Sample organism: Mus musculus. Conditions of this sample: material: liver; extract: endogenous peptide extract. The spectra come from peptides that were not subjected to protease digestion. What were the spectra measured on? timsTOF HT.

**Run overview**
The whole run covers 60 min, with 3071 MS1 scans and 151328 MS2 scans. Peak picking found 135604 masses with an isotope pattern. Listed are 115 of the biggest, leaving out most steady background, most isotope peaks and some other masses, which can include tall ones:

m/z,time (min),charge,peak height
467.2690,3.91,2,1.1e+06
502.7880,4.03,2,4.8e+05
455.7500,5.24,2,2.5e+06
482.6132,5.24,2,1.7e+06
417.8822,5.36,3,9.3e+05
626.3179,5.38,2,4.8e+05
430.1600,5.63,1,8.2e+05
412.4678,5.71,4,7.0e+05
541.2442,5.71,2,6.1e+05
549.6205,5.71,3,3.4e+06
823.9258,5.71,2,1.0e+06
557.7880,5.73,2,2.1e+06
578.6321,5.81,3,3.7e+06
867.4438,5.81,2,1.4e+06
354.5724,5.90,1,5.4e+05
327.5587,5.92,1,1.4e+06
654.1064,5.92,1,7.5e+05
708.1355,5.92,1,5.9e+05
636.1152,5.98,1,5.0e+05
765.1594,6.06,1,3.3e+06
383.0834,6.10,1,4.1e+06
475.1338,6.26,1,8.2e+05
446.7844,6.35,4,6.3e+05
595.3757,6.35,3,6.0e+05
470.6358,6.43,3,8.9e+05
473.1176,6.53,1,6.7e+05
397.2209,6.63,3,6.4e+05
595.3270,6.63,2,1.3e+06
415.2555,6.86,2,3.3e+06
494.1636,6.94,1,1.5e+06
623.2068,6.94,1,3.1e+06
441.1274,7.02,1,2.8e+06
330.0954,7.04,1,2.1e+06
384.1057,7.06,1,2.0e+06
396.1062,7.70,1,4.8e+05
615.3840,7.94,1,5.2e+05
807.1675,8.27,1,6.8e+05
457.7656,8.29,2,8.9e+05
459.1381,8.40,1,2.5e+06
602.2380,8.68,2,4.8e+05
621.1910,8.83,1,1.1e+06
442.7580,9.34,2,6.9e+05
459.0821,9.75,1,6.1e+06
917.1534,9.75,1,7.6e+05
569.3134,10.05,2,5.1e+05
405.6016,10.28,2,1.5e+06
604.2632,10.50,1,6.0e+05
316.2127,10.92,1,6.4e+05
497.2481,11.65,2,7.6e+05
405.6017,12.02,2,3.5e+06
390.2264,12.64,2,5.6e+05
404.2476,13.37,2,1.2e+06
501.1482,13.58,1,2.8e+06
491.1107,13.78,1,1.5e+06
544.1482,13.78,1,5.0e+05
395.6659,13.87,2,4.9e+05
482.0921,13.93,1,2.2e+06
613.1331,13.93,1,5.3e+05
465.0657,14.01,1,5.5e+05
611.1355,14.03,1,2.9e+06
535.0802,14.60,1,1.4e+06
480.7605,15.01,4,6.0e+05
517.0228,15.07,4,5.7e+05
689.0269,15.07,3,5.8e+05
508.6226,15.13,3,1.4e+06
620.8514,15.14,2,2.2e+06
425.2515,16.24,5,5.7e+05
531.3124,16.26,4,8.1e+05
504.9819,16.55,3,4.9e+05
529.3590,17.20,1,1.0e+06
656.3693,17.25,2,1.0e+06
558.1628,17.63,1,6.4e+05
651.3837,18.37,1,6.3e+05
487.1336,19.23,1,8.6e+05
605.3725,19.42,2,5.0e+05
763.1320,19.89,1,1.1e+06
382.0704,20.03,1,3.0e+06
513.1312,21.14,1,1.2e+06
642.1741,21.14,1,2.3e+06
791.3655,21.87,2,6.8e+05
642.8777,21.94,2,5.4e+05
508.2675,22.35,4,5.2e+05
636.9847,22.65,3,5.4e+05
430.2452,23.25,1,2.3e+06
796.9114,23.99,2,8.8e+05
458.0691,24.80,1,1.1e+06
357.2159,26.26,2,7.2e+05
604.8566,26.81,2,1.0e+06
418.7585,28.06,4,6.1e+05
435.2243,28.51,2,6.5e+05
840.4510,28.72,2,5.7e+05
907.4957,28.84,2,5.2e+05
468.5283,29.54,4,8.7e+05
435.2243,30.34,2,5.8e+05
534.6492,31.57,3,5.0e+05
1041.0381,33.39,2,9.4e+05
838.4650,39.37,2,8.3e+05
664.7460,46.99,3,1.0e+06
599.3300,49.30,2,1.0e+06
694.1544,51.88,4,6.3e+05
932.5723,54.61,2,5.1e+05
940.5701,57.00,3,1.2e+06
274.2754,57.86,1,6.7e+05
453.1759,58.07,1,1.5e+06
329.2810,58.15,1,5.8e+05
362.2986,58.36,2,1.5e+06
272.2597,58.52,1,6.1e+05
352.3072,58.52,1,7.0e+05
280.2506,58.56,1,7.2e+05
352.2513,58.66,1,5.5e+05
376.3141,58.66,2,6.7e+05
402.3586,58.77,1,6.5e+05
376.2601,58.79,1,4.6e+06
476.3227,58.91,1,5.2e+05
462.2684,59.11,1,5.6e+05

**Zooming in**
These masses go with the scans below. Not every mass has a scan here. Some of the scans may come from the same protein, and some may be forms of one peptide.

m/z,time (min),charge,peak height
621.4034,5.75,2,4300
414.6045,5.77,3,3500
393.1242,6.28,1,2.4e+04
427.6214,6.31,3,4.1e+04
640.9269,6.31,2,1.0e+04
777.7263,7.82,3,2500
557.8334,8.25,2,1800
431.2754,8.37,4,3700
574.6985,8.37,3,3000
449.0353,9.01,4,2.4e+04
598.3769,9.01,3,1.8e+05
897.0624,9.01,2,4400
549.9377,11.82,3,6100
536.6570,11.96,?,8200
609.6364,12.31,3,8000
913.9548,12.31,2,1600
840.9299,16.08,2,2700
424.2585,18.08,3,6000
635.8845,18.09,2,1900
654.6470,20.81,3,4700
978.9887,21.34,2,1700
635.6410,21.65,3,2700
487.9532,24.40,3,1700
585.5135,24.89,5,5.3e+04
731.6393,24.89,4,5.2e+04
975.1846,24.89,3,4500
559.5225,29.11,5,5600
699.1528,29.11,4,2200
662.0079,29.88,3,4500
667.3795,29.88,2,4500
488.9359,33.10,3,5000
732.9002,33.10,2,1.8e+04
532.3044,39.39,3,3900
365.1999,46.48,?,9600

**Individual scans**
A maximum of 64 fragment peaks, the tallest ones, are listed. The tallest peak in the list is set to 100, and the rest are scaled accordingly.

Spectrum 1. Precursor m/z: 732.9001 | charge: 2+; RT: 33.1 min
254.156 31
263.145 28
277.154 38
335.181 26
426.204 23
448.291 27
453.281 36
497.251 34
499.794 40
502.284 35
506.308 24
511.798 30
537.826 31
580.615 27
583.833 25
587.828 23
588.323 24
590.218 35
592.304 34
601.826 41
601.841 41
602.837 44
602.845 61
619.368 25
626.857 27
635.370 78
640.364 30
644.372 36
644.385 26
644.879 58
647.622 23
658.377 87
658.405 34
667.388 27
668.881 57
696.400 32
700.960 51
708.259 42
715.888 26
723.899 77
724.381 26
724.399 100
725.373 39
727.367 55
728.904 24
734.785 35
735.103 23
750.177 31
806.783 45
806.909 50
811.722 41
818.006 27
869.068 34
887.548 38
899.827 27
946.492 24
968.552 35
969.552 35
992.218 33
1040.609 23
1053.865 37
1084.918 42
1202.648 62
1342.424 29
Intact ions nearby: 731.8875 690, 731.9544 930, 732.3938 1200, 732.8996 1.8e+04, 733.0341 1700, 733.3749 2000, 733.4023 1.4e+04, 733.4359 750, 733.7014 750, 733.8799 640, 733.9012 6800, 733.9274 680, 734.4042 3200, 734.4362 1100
Possible sequences:
- EGLEAARLKAYLM [0.90]
Explained peaks: 263.145: y2 | 426.204: y3 | 497.251: y4 | 601.826: b11(2+) | 658.377: b12(2+) | 723.899: prec-H2O(2+) | 724.381: prec-NH3(2+) | 724.399: prec-H2O(2+) 13C | 727.367: b7 | 968.552: b9 | 969.552: b9 13C | 1202.648: b11

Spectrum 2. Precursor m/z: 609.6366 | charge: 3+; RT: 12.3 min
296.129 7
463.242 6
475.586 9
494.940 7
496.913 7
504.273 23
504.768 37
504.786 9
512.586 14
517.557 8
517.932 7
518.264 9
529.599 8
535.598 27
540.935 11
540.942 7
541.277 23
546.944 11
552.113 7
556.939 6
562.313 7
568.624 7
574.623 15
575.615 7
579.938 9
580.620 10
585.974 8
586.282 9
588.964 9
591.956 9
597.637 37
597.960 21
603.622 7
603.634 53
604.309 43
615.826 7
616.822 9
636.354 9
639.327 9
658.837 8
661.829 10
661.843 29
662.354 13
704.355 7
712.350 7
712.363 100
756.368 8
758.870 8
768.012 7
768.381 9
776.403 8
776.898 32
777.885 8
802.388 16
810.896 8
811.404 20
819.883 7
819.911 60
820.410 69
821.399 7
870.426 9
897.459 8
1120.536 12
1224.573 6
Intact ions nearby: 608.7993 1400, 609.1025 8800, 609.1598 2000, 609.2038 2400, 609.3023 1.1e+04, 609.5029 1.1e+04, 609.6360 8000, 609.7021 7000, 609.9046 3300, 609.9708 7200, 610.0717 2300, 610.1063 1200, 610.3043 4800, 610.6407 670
Possible sequences:
- STSQTTVDSREVKNFQ [0.90]
Explained peaks: 504.273: y8(2+) | 517.932: y13(3+) | 518.264: y13(3+) 13C | 546.944: y14(3+) | 603.634: prec-H2O(3+) | 661.843: y11(2+) | 712.363: y12(2+) | 758.870: b14-NH3(2+) | 776.403: y13(2+) | 810.896: y14-H2O(2+) | 811.404: y14-NH3(2+) | 819.911: y14(2+) | 820.410: y14(2+) 13C | 870.426: y15(2+)

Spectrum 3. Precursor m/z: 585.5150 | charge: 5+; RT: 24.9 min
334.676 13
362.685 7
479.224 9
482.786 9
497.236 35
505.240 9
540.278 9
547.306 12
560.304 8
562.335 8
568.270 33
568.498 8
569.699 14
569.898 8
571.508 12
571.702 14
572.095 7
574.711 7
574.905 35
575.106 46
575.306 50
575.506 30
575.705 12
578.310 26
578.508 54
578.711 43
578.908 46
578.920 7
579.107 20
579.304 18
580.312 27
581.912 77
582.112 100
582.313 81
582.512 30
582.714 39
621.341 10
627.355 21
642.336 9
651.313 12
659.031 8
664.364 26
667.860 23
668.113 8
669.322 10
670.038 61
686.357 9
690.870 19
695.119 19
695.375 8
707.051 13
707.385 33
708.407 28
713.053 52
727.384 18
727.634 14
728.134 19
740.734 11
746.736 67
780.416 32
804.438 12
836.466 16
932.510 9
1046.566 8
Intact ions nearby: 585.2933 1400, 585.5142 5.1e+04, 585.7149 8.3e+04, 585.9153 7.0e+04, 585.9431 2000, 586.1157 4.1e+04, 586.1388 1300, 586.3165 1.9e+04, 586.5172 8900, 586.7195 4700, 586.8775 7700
Possible sequences:
- QQKEATTEQQLRELFEKQKFKSAQ [0.90]
Explained peaks: 334.676: b6-H2O(2+) | 482.786: y8(2+) | 497.236: b4-NH3 | 547.306: y9(2+) | 568.270: b5-NH3 | 580.312: y5 | 581.912: prec-H2O(5+) | 582.112: prec-NH3(5+) | 582.313: prec-NH3(5+) 13C | 582.512: prec-NH3(5+) 13C2 | 582.714: prec-NH3(5+) 13C3 | 627.355: y15(3+) | 669.322: b6-NH3 | 670.038: y16(3+) | 686.357: b6 | 708.407: y6 | 713.053: y17(3+) | 746.736: y18(3+) | 780.416: y19(3+) | 836.466: y7 | 932.510: y23(3+)

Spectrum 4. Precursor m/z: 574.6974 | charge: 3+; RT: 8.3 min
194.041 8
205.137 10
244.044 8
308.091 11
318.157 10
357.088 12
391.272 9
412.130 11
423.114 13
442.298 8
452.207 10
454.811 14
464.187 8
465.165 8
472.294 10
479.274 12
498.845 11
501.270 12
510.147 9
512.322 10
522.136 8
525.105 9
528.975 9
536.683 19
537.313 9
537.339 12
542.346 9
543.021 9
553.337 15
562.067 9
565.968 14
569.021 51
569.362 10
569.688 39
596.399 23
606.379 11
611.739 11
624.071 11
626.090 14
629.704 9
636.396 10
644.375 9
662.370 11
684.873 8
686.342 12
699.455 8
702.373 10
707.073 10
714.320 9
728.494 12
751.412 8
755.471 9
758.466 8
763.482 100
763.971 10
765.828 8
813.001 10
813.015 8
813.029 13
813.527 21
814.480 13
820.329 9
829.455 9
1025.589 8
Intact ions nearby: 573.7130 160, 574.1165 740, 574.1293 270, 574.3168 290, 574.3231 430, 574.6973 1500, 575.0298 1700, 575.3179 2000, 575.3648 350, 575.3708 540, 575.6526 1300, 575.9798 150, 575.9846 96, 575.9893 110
Possible sequences:
- PVAGKKAKKGILERLN [0.90]
Explained peaks: 454.811: b9(2+) | 512.322: internal-ILER | 542.346: y15(3+) | 569.021: prec-NH3(3+) | 596.399: b12(2+) | 644.375: y5 | 699.455: y12(2+) | 763.482: y14(2+) | 813.015: y15(2+) | 814.480: y7

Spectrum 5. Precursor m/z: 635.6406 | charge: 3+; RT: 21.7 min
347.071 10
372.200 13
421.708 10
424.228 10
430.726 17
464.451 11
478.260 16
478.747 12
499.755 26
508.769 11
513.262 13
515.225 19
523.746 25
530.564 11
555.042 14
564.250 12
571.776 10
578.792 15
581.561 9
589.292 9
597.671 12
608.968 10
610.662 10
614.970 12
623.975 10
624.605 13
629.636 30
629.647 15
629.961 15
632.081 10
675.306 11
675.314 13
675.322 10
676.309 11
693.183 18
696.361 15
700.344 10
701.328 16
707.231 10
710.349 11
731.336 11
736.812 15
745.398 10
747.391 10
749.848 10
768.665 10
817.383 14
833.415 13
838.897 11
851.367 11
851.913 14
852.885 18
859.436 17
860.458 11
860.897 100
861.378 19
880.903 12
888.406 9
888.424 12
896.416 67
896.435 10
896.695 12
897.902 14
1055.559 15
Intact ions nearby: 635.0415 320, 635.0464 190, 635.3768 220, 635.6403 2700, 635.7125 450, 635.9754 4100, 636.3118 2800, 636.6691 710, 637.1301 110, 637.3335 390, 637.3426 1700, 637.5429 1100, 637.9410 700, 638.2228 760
Possible sequences:
- IASGRPYNPSMSRPDAW [0.90]
Explained peaks: 372.200: internal-ASGR | 421.708: b8-NH3(2+) | 478.747: b9(2+) | 513.262: b10-H2O(2+) | 515.225: y9-NH3(2+) | 523.746: y9(2+) | 578.792: b11-H2O(2+) | 629.636: prec-H2O(3+) | 629.961: prec-NH3(3+) | 700.344: b13-H2O(2+) | 731.336: y6 | 745.398: b7 | 817.383: y14(2+) | 859.436: b8 | 860.897: y15(2+) | 896.416: y16(2+)

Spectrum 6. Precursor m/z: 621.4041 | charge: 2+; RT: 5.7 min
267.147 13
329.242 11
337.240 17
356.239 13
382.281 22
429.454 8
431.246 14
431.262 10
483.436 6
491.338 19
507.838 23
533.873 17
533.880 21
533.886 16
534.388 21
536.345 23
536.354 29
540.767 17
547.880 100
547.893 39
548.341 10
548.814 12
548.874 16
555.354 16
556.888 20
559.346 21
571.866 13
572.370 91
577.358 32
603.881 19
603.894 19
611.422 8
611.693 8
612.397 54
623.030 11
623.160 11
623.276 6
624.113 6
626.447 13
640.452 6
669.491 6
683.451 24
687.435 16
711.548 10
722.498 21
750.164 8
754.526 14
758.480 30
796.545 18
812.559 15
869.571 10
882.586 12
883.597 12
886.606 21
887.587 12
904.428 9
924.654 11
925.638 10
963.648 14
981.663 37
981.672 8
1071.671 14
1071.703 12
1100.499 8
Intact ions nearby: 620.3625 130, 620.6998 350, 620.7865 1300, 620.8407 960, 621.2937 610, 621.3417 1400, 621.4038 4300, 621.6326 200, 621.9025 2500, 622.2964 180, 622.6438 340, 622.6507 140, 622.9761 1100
Possible sequences:
- VAGKKAKKGILE [0.99]
Explained peaks: 431.246: y4 | 491.338: b10(2+) | 507.838: y9(2+) | 536.345: y10(2+) | 547.880: b11(2+) | 555.354: b6 | 559.346: y5 | 571.866: y11(2+) | 612.397: prec-H2O(2+) | 683.451: b7 | 687.435: y6 | 758.480: y7 | 963.648: b10-H2O | 981.663: b10 | 1071.703: y10

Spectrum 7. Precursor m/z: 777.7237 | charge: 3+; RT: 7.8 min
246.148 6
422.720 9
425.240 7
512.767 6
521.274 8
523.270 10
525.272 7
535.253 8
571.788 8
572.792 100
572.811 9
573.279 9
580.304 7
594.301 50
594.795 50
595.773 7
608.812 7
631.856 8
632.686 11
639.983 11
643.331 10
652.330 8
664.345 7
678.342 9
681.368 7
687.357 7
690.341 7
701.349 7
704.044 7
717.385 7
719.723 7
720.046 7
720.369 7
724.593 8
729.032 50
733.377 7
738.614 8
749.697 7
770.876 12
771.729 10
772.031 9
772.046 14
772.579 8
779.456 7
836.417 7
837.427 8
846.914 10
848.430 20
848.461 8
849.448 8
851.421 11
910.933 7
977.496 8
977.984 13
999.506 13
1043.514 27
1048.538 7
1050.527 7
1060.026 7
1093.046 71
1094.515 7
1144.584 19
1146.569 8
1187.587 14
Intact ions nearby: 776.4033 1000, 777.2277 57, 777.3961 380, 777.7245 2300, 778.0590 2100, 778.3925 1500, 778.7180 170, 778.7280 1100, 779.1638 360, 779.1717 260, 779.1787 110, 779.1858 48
Possible sequences:
- AAANQGKKSEMAPAQGQKASMVQ [0.90]
Explained peaks: 246.148: y2 | 535.253: y5 | 572.792: y11(2+) | 594.301: b12(2+) | 678.342: b14(2+) | 733.377: b15-H2O(2+) | 770.876: b16(2+) | 771.729: prec-H2O(3+) | 772.046: prec-NH3(3+) | 848.430: y8 | 977.984: b20(2+) | 1043.514: b21(2+) | 1050.527: y20-H2O(2+) | 1093.046: b22(2+) | 1144.584: y11 | 1187.587: b12

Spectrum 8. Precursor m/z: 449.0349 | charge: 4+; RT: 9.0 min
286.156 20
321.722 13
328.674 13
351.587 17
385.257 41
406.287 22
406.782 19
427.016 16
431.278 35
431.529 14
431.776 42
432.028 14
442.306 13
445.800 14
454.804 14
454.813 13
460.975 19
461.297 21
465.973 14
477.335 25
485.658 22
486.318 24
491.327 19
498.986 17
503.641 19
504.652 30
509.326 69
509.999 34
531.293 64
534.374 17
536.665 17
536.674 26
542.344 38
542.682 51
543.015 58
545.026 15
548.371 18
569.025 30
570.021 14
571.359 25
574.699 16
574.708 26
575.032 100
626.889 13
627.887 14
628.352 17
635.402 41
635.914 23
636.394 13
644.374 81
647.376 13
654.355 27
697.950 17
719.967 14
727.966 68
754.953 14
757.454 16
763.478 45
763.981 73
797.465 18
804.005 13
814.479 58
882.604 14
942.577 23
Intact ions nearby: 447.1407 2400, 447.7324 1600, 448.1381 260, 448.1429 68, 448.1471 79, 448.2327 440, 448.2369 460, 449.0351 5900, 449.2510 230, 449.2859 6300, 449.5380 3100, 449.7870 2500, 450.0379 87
Relative to scan 4, the neutral mass is about 71.04 Da heavier. Recurring here: that scan's y5, y7, y14(2+) and y15(3+).
Possible sequences:
- APVAGKKAKKGILERLN [0.99]
Explained peaks: 385.257: internal-AGKK | 431.278: y16(4+) | 431.529: y16(4+) 13C | 509.326: y14(3+) | 531.293: y4 | 542.344: y15(3+) | 542.682: y15(3+) 13C | 543.015: y15(3+) 13C2 | 571.359: y10(2+) | 574.699: y16(3+) | 626.889: y11-NH3(2+) | 635.402: y11(2+) | 644.374: y5 | 727.966: y13(2+) | 757.454: y6 | 763.478: y14(2+) | 763.981: y14(2+) 13C | 797.465: y7-NH3 | 804.005: y15-H2O(2+) | 814.479: y7 | 942.577: y8

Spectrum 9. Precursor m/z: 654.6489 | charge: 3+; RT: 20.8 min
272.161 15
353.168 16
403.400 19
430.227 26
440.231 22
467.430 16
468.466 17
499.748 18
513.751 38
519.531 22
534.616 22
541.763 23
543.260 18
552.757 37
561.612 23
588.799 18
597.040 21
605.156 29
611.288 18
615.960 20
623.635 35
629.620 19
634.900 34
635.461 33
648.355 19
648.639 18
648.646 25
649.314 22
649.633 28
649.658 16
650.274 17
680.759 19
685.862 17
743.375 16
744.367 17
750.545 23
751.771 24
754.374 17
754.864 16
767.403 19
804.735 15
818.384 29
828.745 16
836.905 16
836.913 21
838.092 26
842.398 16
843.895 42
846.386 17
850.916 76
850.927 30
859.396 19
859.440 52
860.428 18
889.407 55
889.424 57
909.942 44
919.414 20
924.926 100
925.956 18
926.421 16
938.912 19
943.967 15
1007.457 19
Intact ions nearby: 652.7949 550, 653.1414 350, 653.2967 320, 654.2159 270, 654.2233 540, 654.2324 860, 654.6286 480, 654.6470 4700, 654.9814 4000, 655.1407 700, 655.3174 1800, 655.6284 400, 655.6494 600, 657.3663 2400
Against scan 5, this peptide measures about 57.02 Da heavier. Recurring here: scan 5's b8. Shifted by that mass, divided by the ion's charge: scan 5's y15(2+) to 889.407 (y16(2+) here), y16(2+) to 924.926 (y17(2+) here).
Possible sequences:
- IASGRPYNPSMSRPDAWG [0.90]
Explained peaks: 272.161: b3 | 430.227: b8(2+) | 513.751: b10-NH3(2+) | 648.646: prec-H2O(3+) | 842.398: b16-NH3(2+) | 850.916: b16(2+) | 859.440: b8 | 889.407: y16(2+) | 919.414: y8 | 924.926: y17(2+) | 943.967: b17(2+)

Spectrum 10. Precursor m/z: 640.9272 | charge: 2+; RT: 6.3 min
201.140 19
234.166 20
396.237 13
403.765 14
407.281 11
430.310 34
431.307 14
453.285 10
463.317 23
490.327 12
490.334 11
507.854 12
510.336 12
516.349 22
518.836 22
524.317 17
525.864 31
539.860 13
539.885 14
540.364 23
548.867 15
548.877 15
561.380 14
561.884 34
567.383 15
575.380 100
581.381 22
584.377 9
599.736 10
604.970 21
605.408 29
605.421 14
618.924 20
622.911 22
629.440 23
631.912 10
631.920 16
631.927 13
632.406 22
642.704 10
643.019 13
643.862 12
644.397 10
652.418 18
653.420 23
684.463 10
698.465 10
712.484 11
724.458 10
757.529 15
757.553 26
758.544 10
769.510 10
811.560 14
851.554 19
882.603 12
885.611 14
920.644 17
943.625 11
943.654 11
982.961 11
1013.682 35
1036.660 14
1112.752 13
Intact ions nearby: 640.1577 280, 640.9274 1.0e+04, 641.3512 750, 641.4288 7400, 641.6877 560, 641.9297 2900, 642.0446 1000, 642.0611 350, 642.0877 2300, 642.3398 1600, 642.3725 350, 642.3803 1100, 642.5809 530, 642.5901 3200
Possible sequences:
- APVAGKKAKKGIL [0.99]
Explained peaks: 430.310: y4 | 453.285: internal-PVAGK | 463.317: y9-NH3(2+) | 490.327: b10(2+) | 518.836: b11(2+) | 524.317: b6 | 575.380: b12(2+) | 581.381: internal-PVAGKK | 605.408: y12(2+) | 629.440: y6 | 631.920: prec-H2O(2+) | 632.406: prec-NH3(2+) | 652.418: b7 | 757.529: y7 | 851.554: b9 | 885.611: y8 | 1013.682: y10 | 1036.660: b11 | 1112.752: y11

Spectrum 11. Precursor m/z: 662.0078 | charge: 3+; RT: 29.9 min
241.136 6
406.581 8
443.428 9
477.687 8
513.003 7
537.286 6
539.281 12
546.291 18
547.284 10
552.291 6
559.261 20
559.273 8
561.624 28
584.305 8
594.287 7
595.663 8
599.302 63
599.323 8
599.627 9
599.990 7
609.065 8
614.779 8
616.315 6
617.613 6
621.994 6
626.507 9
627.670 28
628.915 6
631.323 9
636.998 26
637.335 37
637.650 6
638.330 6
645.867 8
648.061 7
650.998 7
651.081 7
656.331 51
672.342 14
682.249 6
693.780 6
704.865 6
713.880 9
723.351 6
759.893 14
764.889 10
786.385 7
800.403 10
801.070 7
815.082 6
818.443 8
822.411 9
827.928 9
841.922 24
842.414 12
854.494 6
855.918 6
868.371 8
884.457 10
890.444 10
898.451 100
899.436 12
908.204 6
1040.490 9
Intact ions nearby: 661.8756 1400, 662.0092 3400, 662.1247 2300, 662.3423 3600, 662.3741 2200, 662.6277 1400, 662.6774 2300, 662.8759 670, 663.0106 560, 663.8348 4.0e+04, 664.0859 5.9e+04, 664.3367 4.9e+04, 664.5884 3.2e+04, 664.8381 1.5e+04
Possible sequences:
- TRWDIQKYAREAYNLG [0.90]
Explained peaks: 537.286: b8-H2O(2+) | 546.291: b8(2+) | 559.261: b4 | 656.331: prec-NH3(3+) | 672.342: b5 | 704.865: y12-NH3(2+) | 759.893: b12(2+) | 800.403: b6 | 822.411: y7 | 898.451: b14(2+)

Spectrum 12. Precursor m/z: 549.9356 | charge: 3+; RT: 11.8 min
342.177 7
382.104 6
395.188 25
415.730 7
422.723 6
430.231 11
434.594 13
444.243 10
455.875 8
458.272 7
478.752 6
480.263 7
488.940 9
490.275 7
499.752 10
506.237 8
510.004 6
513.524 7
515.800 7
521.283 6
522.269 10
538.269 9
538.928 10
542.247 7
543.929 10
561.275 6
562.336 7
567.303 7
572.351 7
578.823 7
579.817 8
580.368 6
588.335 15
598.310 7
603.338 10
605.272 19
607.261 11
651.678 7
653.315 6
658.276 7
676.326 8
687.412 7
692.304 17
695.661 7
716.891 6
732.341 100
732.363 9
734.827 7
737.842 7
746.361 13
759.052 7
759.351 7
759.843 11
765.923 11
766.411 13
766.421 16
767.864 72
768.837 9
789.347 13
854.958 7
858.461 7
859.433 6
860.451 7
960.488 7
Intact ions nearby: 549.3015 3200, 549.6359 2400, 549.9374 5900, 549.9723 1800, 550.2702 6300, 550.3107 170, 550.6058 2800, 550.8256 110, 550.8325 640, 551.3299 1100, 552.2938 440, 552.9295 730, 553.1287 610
Against scan 5, the neutral mass is about 257.11 Da lighter. Recurring here: scan 5's b8 and b9(2+). Moved by the same mass, divided by the ion's charge: scan 5's y9(2+) to 395.188 (y7(2+) here), y15(2+) to 732.341 (y13(2+) here), y16(2+) to 767.864 (y14(2+) here).
Possible sequences:
- IASGRPYNPSMSRPD [0.90]
Explained peaks: 395.188: y7(2+) | 430.231: b8(2+) | 478.752: b9(2+) | 522.269: b10(2+) | 543.929: prec-H2O(3+) | 605.272: y5 | 692.304: y6 | 732.341: y13(2+) | 759.351: y14-NH3(2+) | 767.864: y14(2+) | 789.347: y7 | 859.433: b8

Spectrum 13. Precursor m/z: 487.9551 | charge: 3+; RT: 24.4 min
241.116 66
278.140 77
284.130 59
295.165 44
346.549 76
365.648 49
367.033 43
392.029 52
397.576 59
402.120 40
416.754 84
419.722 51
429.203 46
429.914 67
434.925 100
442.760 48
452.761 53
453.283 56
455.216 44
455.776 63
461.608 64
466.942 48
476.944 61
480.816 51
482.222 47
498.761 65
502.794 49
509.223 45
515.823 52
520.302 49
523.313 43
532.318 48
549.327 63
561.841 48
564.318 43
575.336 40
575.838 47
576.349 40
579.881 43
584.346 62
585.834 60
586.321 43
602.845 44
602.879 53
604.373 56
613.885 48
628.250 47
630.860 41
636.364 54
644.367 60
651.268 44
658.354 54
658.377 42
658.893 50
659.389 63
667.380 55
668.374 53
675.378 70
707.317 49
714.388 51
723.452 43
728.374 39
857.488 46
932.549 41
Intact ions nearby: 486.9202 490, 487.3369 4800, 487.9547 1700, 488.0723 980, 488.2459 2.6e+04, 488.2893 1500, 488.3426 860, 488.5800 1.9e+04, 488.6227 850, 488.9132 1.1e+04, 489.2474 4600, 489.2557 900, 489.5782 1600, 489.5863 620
Possible sequences:
- KEGLEAARLKAYL [0.90]
Explained peaks: 241.116: b2-NH3 | 295.165: y2 | 419.722: b8-NH3(2+) | 453.283: y8(2+) | 575.336: b11-H2O(2+) | 575.838: b11-NH3(2+) | 584.346: b11(2+) | 602.845: y11(2+) | 658.377: y12-H2O(2+) | 667.380: y12(2+)

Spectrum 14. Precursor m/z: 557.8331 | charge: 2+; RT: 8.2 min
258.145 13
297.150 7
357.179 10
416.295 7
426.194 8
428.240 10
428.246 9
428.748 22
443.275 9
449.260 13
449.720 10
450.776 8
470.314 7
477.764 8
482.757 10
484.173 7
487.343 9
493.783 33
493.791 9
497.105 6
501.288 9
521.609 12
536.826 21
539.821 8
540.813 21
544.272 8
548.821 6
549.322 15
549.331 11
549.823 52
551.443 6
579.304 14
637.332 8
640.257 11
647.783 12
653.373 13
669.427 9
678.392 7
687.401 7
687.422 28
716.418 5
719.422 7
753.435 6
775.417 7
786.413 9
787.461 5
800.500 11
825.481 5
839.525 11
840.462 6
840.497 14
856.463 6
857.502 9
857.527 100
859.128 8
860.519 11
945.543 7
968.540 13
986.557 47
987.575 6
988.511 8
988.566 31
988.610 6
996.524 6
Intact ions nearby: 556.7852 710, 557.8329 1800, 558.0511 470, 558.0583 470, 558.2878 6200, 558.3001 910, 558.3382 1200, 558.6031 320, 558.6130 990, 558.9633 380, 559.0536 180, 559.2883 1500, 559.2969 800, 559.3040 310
Possible sequences:
- KEGLEAARLK [0.99]
Explained peaks: 258.145: b2 | 297.150: b3-H2O | 416.295: y3 | 428.240: b8(2+) | 428.246: b4 | 470.314: y4-NH3 | 487.343: y4 | 493.783: y9(2+) | 548.821: prec-H2O(2+) | 549.322: prec-NH3(2+) | 687.422: y6 | 800.500: y7 | 839.525: y8-H2O | 840.497: y8-NH3 | 857.527: y8 | 968.540: b9 | 986.557: y9

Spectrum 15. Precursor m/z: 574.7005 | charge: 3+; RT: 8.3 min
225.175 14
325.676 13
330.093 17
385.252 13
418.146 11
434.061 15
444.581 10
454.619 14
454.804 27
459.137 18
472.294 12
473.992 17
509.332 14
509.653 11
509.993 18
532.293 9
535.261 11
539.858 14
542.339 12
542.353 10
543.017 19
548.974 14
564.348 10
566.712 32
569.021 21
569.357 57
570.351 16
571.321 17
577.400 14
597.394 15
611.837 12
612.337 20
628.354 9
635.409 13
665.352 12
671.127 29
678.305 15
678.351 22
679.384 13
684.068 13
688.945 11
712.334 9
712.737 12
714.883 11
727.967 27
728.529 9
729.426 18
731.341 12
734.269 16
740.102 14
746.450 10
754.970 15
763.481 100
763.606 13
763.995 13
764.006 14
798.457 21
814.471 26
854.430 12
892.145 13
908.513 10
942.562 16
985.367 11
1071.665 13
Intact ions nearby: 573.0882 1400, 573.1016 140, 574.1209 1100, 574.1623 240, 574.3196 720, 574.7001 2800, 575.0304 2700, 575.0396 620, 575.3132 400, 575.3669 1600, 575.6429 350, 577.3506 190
Same precursor as scan 4 and at about the same time. Recurring here: scan 4's b9(2+), y7 and y14(2+).
Possible sequences:
- PVAGKKAKKGILERLN [0.90]
Explained peaks: 454.804: b9(2+) | 539.858: b11(2+) | 564.348: b6-NH3 | 569.021: prec-NH3(3+) | 635.409: y11(2+) | 727.967: y13(2+) | 754.970: y14-NH3(2+) | 763.481: y14(2+) | 814.471: y7 | 942.562: y8

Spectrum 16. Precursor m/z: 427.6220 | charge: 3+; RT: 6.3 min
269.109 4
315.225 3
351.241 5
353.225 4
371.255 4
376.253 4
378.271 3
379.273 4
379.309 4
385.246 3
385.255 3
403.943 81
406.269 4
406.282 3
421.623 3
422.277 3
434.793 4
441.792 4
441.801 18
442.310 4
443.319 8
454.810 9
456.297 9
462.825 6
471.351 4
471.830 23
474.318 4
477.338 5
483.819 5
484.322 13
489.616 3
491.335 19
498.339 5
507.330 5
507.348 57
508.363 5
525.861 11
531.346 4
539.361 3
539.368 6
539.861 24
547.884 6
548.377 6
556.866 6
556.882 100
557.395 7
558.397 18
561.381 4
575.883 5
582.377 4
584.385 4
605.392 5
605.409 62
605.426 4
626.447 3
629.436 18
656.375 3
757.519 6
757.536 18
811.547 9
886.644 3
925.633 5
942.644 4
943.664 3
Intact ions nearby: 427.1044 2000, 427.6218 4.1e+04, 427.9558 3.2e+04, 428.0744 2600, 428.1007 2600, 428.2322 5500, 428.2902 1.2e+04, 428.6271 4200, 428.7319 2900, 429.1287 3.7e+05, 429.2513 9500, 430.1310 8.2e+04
Same neutral mass as scan 10, in a different charge state and at about the same time. Recurring here: scan 10's y6, y7 and y12(2+).
Possible sequences:
- APVAGKKAKKGIL [0.99]
Explained peaks: 315.225: y6(2+) | 353.225: b8-H2O(2+) | 379.273: y7(2+) | 403.943: y12(3+) | 421.623: prec-H2O(3+) | 443.319: y8(2+) | 471.830: y9(2+) | 507.348: y10(2+) | 548.377: y11-NH3(2+) | 556.882: y11(2+) | 558.397: y5 | 605.409: y12(2+) | 629.436: y6 | 757.536: y7 | 925.633: y9-NH3 | 942.644: y9

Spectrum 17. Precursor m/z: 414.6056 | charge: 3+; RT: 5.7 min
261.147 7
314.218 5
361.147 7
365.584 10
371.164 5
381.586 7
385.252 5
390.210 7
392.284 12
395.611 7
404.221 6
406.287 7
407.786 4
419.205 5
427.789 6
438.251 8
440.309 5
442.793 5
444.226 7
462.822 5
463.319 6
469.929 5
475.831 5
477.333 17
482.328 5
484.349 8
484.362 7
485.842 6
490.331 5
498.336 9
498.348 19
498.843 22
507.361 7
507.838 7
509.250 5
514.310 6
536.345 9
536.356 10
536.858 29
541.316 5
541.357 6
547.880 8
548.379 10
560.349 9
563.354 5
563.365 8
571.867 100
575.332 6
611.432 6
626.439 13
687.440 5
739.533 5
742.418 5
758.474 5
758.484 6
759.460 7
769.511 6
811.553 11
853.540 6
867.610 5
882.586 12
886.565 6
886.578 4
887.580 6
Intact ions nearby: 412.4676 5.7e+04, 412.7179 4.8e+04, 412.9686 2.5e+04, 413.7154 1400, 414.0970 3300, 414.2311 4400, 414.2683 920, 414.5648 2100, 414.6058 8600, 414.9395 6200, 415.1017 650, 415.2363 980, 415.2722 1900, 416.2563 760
The same neutral mass as scan 6, at another charge and at about the same time. Shared peaks include scan 6's b11(2+), y6, y7, y9(2+), y10(2+) and y11(2+).
Possible sequences:
- VAGKKAKKGILE [0.99]
Explained peaks: 261.147: y2 | 314.218: internal-GKK | 406.287: b8(2+) | 482.328: b10-H2O(2+) | 507.838: y9(2+) | 536.345: y10(2+) | 547.880: b11(2+) | 548.379: b11(2+) 13C | 563.354: y11-NH3(2+) | 571.867: y11(2+) | 687.440: y6 | 758.474: y7 | 811.553: b8 | 886.578: y8

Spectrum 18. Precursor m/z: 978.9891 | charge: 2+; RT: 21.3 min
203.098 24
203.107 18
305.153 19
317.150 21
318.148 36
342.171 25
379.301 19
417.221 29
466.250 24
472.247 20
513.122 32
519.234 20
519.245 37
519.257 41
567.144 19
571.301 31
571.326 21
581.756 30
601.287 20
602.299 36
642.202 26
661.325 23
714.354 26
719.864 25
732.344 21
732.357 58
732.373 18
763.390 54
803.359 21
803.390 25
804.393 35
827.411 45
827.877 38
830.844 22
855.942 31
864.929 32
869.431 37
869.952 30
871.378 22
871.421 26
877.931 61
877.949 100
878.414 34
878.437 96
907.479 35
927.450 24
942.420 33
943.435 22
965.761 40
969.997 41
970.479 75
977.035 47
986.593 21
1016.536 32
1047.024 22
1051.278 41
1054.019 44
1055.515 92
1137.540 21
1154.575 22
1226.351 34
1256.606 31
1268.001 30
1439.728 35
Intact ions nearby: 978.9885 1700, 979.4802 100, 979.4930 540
Possible sequences:
- RQVADEGDALVAGGVSQTPS [0.90]
Explained peaks: 519.245: y5 | 519.257: b10-H2O(2+) | 601.287: y6-NH3 | 661.325: b14-H2O(2+) | 714.354: y8-H2O | 719.864: b15(2+) | 732.357: y8 | 763.390: b16(2+) | 803.390: y9 | 827.411: b17(2+) | 869.431: b18-NH3(2+) | 871.378: b8 | 877.931: b18(2+) | 878.437: b18(2+) 13C | 942.420: b9 | 969.997: prec-H2O(2+) | 970.479: prec-NH3(2+) | 1055.515: b10 | 1137.540: b11-NH3 | 1154.575: b11

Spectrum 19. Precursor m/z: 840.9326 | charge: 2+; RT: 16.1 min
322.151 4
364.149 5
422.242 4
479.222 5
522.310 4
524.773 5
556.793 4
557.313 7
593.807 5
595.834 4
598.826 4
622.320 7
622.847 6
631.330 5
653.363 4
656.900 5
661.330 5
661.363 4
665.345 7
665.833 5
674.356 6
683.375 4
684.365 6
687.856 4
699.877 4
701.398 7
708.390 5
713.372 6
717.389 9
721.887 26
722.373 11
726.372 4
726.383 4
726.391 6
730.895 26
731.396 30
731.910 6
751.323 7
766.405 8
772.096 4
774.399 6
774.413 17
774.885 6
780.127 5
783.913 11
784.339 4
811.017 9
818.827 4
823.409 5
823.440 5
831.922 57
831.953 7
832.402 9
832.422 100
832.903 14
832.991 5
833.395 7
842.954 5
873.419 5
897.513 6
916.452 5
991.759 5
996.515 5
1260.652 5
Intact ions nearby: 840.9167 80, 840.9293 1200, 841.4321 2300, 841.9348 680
Possible sequences:
- QTQKSKPVFSESLSD [0.99]
Explained peaks: 364.149: internal-FSE | 557.313: b10-H2O(2+) | 622.320: b11-NH3(2+) | 665.345: b12-H2O(2+) | 665.833: b12-NH3(2+) | 674.356: b12(2+) | 683.375: b6-H2O | 684.365: b6-NH3 | 701.398: b6 | 721.887: b13-H2O(2+) | 722.373: b13-NH3(2+) | 726.372: y13(2+) | 730.895: b13(2+) | 731.396: b13(2+) 13C | 774.413: b14(2+) | 784.339: y7 | 831.922: prec-H2O(2+) | 832.422: prec-NH3(2+) | 897.513: b8 | 1260.652: b11

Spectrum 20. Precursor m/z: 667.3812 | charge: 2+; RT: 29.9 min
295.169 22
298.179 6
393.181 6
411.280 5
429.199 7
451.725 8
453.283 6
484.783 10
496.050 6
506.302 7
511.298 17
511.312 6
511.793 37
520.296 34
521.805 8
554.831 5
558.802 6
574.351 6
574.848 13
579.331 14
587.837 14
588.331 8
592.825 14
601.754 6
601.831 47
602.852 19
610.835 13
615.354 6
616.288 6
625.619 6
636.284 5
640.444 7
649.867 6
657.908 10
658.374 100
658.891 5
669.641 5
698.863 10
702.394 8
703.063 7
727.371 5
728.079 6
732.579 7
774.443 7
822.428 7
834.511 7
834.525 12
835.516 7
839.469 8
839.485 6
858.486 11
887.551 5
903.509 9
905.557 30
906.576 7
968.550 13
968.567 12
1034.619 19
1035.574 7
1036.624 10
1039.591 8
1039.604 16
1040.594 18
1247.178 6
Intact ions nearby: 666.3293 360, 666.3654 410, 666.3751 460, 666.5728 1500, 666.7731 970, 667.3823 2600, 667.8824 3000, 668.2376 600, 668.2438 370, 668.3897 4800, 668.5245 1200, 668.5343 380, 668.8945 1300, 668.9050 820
Relative to scan 13, this peptide measures about 128.10 Da lighter. Shared peaks include that scan's y2, y8(2+) and y11(2+). Moved by the same mass, divided by the ion's charge: scan 13's b11(2+) to 520.296 (b10(2+) here).
Possible sequences:
- EGLEAARLKAYL [0.99]
Explained peaks: 295.169: y2 | 429.199: b4 | 453.283: y8(2+) | 484.783: b9(2+) | 511.298: b10-H2O(2+) | 511.793: b10-NH3(2+) | 520.296: b10(2+) | 574.351: y10(2+) | 592.825: b11-H2O(2+) | 601.831: b11(2+) | 602.852: y11(2+) | 658.374: prec-H2O(2+) | 727.371: b7 | 834.525: y7 | 905.557: y8 | 968.550: b9 | 1034.619: y9 | 1039.591: b10

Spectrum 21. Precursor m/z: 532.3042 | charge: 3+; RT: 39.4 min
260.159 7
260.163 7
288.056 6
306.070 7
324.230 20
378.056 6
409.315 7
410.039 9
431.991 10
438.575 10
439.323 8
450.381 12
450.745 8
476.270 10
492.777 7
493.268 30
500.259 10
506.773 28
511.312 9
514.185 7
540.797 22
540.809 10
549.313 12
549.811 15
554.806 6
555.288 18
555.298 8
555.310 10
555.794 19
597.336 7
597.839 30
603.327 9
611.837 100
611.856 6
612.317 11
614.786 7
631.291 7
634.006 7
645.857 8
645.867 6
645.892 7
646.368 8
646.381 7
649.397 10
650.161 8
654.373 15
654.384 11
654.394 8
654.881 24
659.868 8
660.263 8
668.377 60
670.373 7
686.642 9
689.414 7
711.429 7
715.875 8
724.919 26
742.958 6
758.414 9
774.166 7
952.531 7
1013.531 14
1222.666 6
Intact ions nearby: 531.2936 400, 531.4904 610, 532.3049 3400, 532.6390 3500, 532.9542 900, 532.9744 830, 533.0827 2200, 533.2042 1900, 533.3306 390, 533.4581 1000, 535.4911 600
Possible sequences:
- AGYNHDKLIPLLLQ [0.90]
Explained peaks: 260.159: y2 | 324.230: internal-LIP | 506.773: b9(2+) | 555.288: b10(2+) | 555.794: b10(2+) 13C | 603.327: b11-NH3(2+) | 611.837: b11(2+) | 659.868: b12-NH3(2+) | 668.377: b12(2+) | 724.919: b13(2+) | 1222.666: b11

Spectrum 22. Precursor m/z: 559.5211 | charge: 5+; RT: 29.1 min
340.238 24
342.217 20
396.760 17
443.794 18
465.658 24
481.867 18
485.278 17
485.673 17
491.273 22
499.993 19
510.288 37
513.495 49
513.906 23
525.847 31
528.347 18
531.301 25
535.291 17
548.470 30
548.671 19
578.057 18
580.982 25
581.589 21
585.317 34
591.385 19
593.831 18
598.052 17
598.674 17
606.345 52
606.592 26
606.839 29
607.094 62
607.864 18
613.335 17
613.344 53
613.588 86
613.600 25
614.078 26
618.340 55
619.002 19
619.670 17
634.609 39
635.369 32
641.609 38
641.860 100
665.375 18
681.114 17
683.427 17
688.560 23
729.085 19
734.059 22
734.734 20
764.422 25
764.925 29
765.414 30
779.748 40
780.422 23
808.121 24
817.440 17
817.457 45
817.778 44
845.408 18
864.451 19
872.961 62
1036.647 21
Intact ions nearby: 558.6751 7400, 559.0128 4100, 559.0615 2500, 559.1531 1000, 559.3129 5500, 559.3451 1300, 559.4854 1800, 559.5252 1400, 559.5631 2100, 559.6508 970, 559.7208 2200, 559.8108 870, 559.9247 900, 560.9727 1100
Possible sequences:
- STRIPKPSRDELFTDTKARHLLVL [0.90]
Explained peaks: 342.217: b6(2+) | 525.847: y9(2+) | 683.427: b6 | 734.059: b19(3+) | 764.422: b13(2+) | 764.925: b13(2+) 13C | 779.748: b20(3+) | 817.440: b21(3+) | 817.778: b21(3+) 13C

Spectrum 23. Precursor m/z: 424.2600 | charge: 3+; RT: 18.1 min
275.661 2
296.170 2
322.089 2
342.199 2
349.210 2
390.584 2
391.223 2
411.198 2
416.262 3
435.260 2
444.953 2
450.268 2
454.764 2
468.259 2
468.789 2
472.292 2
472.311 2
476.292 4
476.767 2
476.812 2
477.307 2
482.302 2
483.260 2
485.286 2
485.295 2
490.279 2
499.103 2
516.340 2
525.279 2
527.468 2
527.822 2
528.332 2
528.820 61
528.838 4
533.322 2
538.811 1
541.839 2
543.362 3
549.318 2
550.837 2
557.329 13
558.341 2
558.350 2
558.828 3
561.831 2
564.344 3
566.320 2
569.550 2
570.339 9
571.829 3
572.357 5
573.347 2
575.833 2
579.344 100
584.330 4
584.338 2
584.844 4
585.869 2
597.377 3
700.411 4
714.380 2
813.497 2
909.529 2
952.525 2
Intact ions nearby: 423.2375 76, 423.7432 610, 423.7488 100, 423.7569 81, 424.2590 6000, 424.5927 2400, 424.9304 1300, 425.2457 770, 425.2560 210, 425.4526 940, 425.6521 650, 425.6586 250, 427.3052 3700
Possible sequences:
- LTSRLQGVRALG [0.99]
Explained peaks: 342.199: y7-NH3(2+) | 416.262: y4 | 485.286: internal-SRLQ | 528.820: y10(2+) | 570.339: y11-H2O(2+) | 572.357: y6 | 579.344: y11(2+) | 700.411: y7 | 813.497: y8

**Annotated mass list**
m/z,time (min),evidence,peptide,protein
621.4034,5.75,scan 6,VAGKKAKKGILE,Bhmt
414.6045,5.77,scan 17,VAGKKAKKGILE,Bhmt
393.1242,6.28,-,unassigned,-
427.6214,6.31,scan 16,APVAGKKAKKGIL,Bhmt
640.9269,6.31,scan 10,APVAGKKAKKGIL,Bhmt
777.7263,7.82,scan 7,AAANQGKKSEMAPAQGQKASMVQ,Rrbp1
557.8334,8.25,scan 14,KEGLEAARLK,Bhmt
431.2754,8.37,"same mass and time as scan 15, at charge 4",PVAGKKAKKGILERLN,Bhmt
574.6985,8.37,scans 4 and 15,PVAGKKAKKGILERLN,Bhmt
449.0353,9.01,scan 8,APVAGKKAKKGILERLN,Bhmt
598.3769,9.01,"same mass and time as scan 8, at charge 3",APVAGKKAKKGILERLN,Bhmt
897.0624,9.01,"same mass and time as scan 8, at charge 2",APVAGKKAKKGILERLN,Bhmt
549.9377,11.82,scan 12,IASGRPYNPSMSRPD,Bhmt
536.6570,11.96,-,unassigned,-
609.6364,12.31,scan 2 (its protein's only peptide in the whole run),STSQTTVDSREVKNFQ,Coq3 (rests on one peptide)
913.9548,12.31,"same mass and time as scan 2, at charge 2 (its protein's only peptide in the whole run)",STSQTTVDSREVKNFQ,Coq3 (rests on one peptide)
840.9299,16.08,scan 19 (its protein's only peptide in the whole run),QTQKSKPVFSESLSD,Timm8a1 (rests on one peptide)
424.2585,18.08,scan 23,LTSRLQGVRALG,Nomo1
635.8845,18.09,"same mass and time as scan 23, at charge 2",LTSRLQGVRALG,Nomo1
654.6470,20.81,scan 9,IASGRPYNPSMSRPDAWG,Bhmt
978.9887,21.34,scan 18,RQVADEGDALVAGGVSQTPS,Bhmt
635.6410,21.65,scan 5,IASGRPYNPSMSRPDAW,Bhmt
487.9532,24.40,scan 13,KEGLEAARLKAYL,Bhmt
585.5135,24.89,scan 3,QQKEATTEQQLRELFEKQKFKSAQ,Bhmt
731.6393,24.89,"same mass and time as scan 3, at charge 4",QQKEATTEQQLRELFEKQKFKSAQ,Bhmt
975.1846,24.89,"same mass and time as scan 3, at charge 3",QQKEATTEQQLRELFEKQKFKSAQ,Bhmt
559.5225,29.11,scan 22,STRIPKPSRDELFTDTKARHLLVL,Cpt2
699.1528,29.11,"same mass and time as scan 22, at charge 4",STRIPKPSRDELFTDTKARHLLVL,Cpt2
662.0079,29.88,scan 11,TRWDIQKYAREAYNLG,Bhmt (or a close relative)
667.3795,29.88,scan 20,EGLEAARLKAYL,Bhmt
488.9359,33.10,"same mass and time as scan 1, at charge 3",EGLEAARLKAYLM,Bhmt
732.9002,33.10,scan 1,EGLEAARLKAYLM,Bhmt
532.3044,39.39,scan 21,AGYNHDKLIPLLLQ,Nomo1
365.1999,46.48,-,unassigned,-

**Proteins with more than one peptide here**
- Scans 1, 3, 4, 5, 6, 8, 9, 10, 11, 12, 13, 14, 15, 16, 17, 18 and 20: 14 peptides of Betaine--homocysteine S-methyltransferase 1 (Bhmt, O35490). These scans cover residues 2-18, 108-127, 232-245, 277-292, 357-374 and 384-407 of its 407 residues. 1 of the peptides could also come from a close relative.
- Scans 21 and 23: 2 peptides of BOS complex subunit NOMO1 (Nomo1, Q6GQT9). These scans cover residues 1165-1190 of its 1214 residues.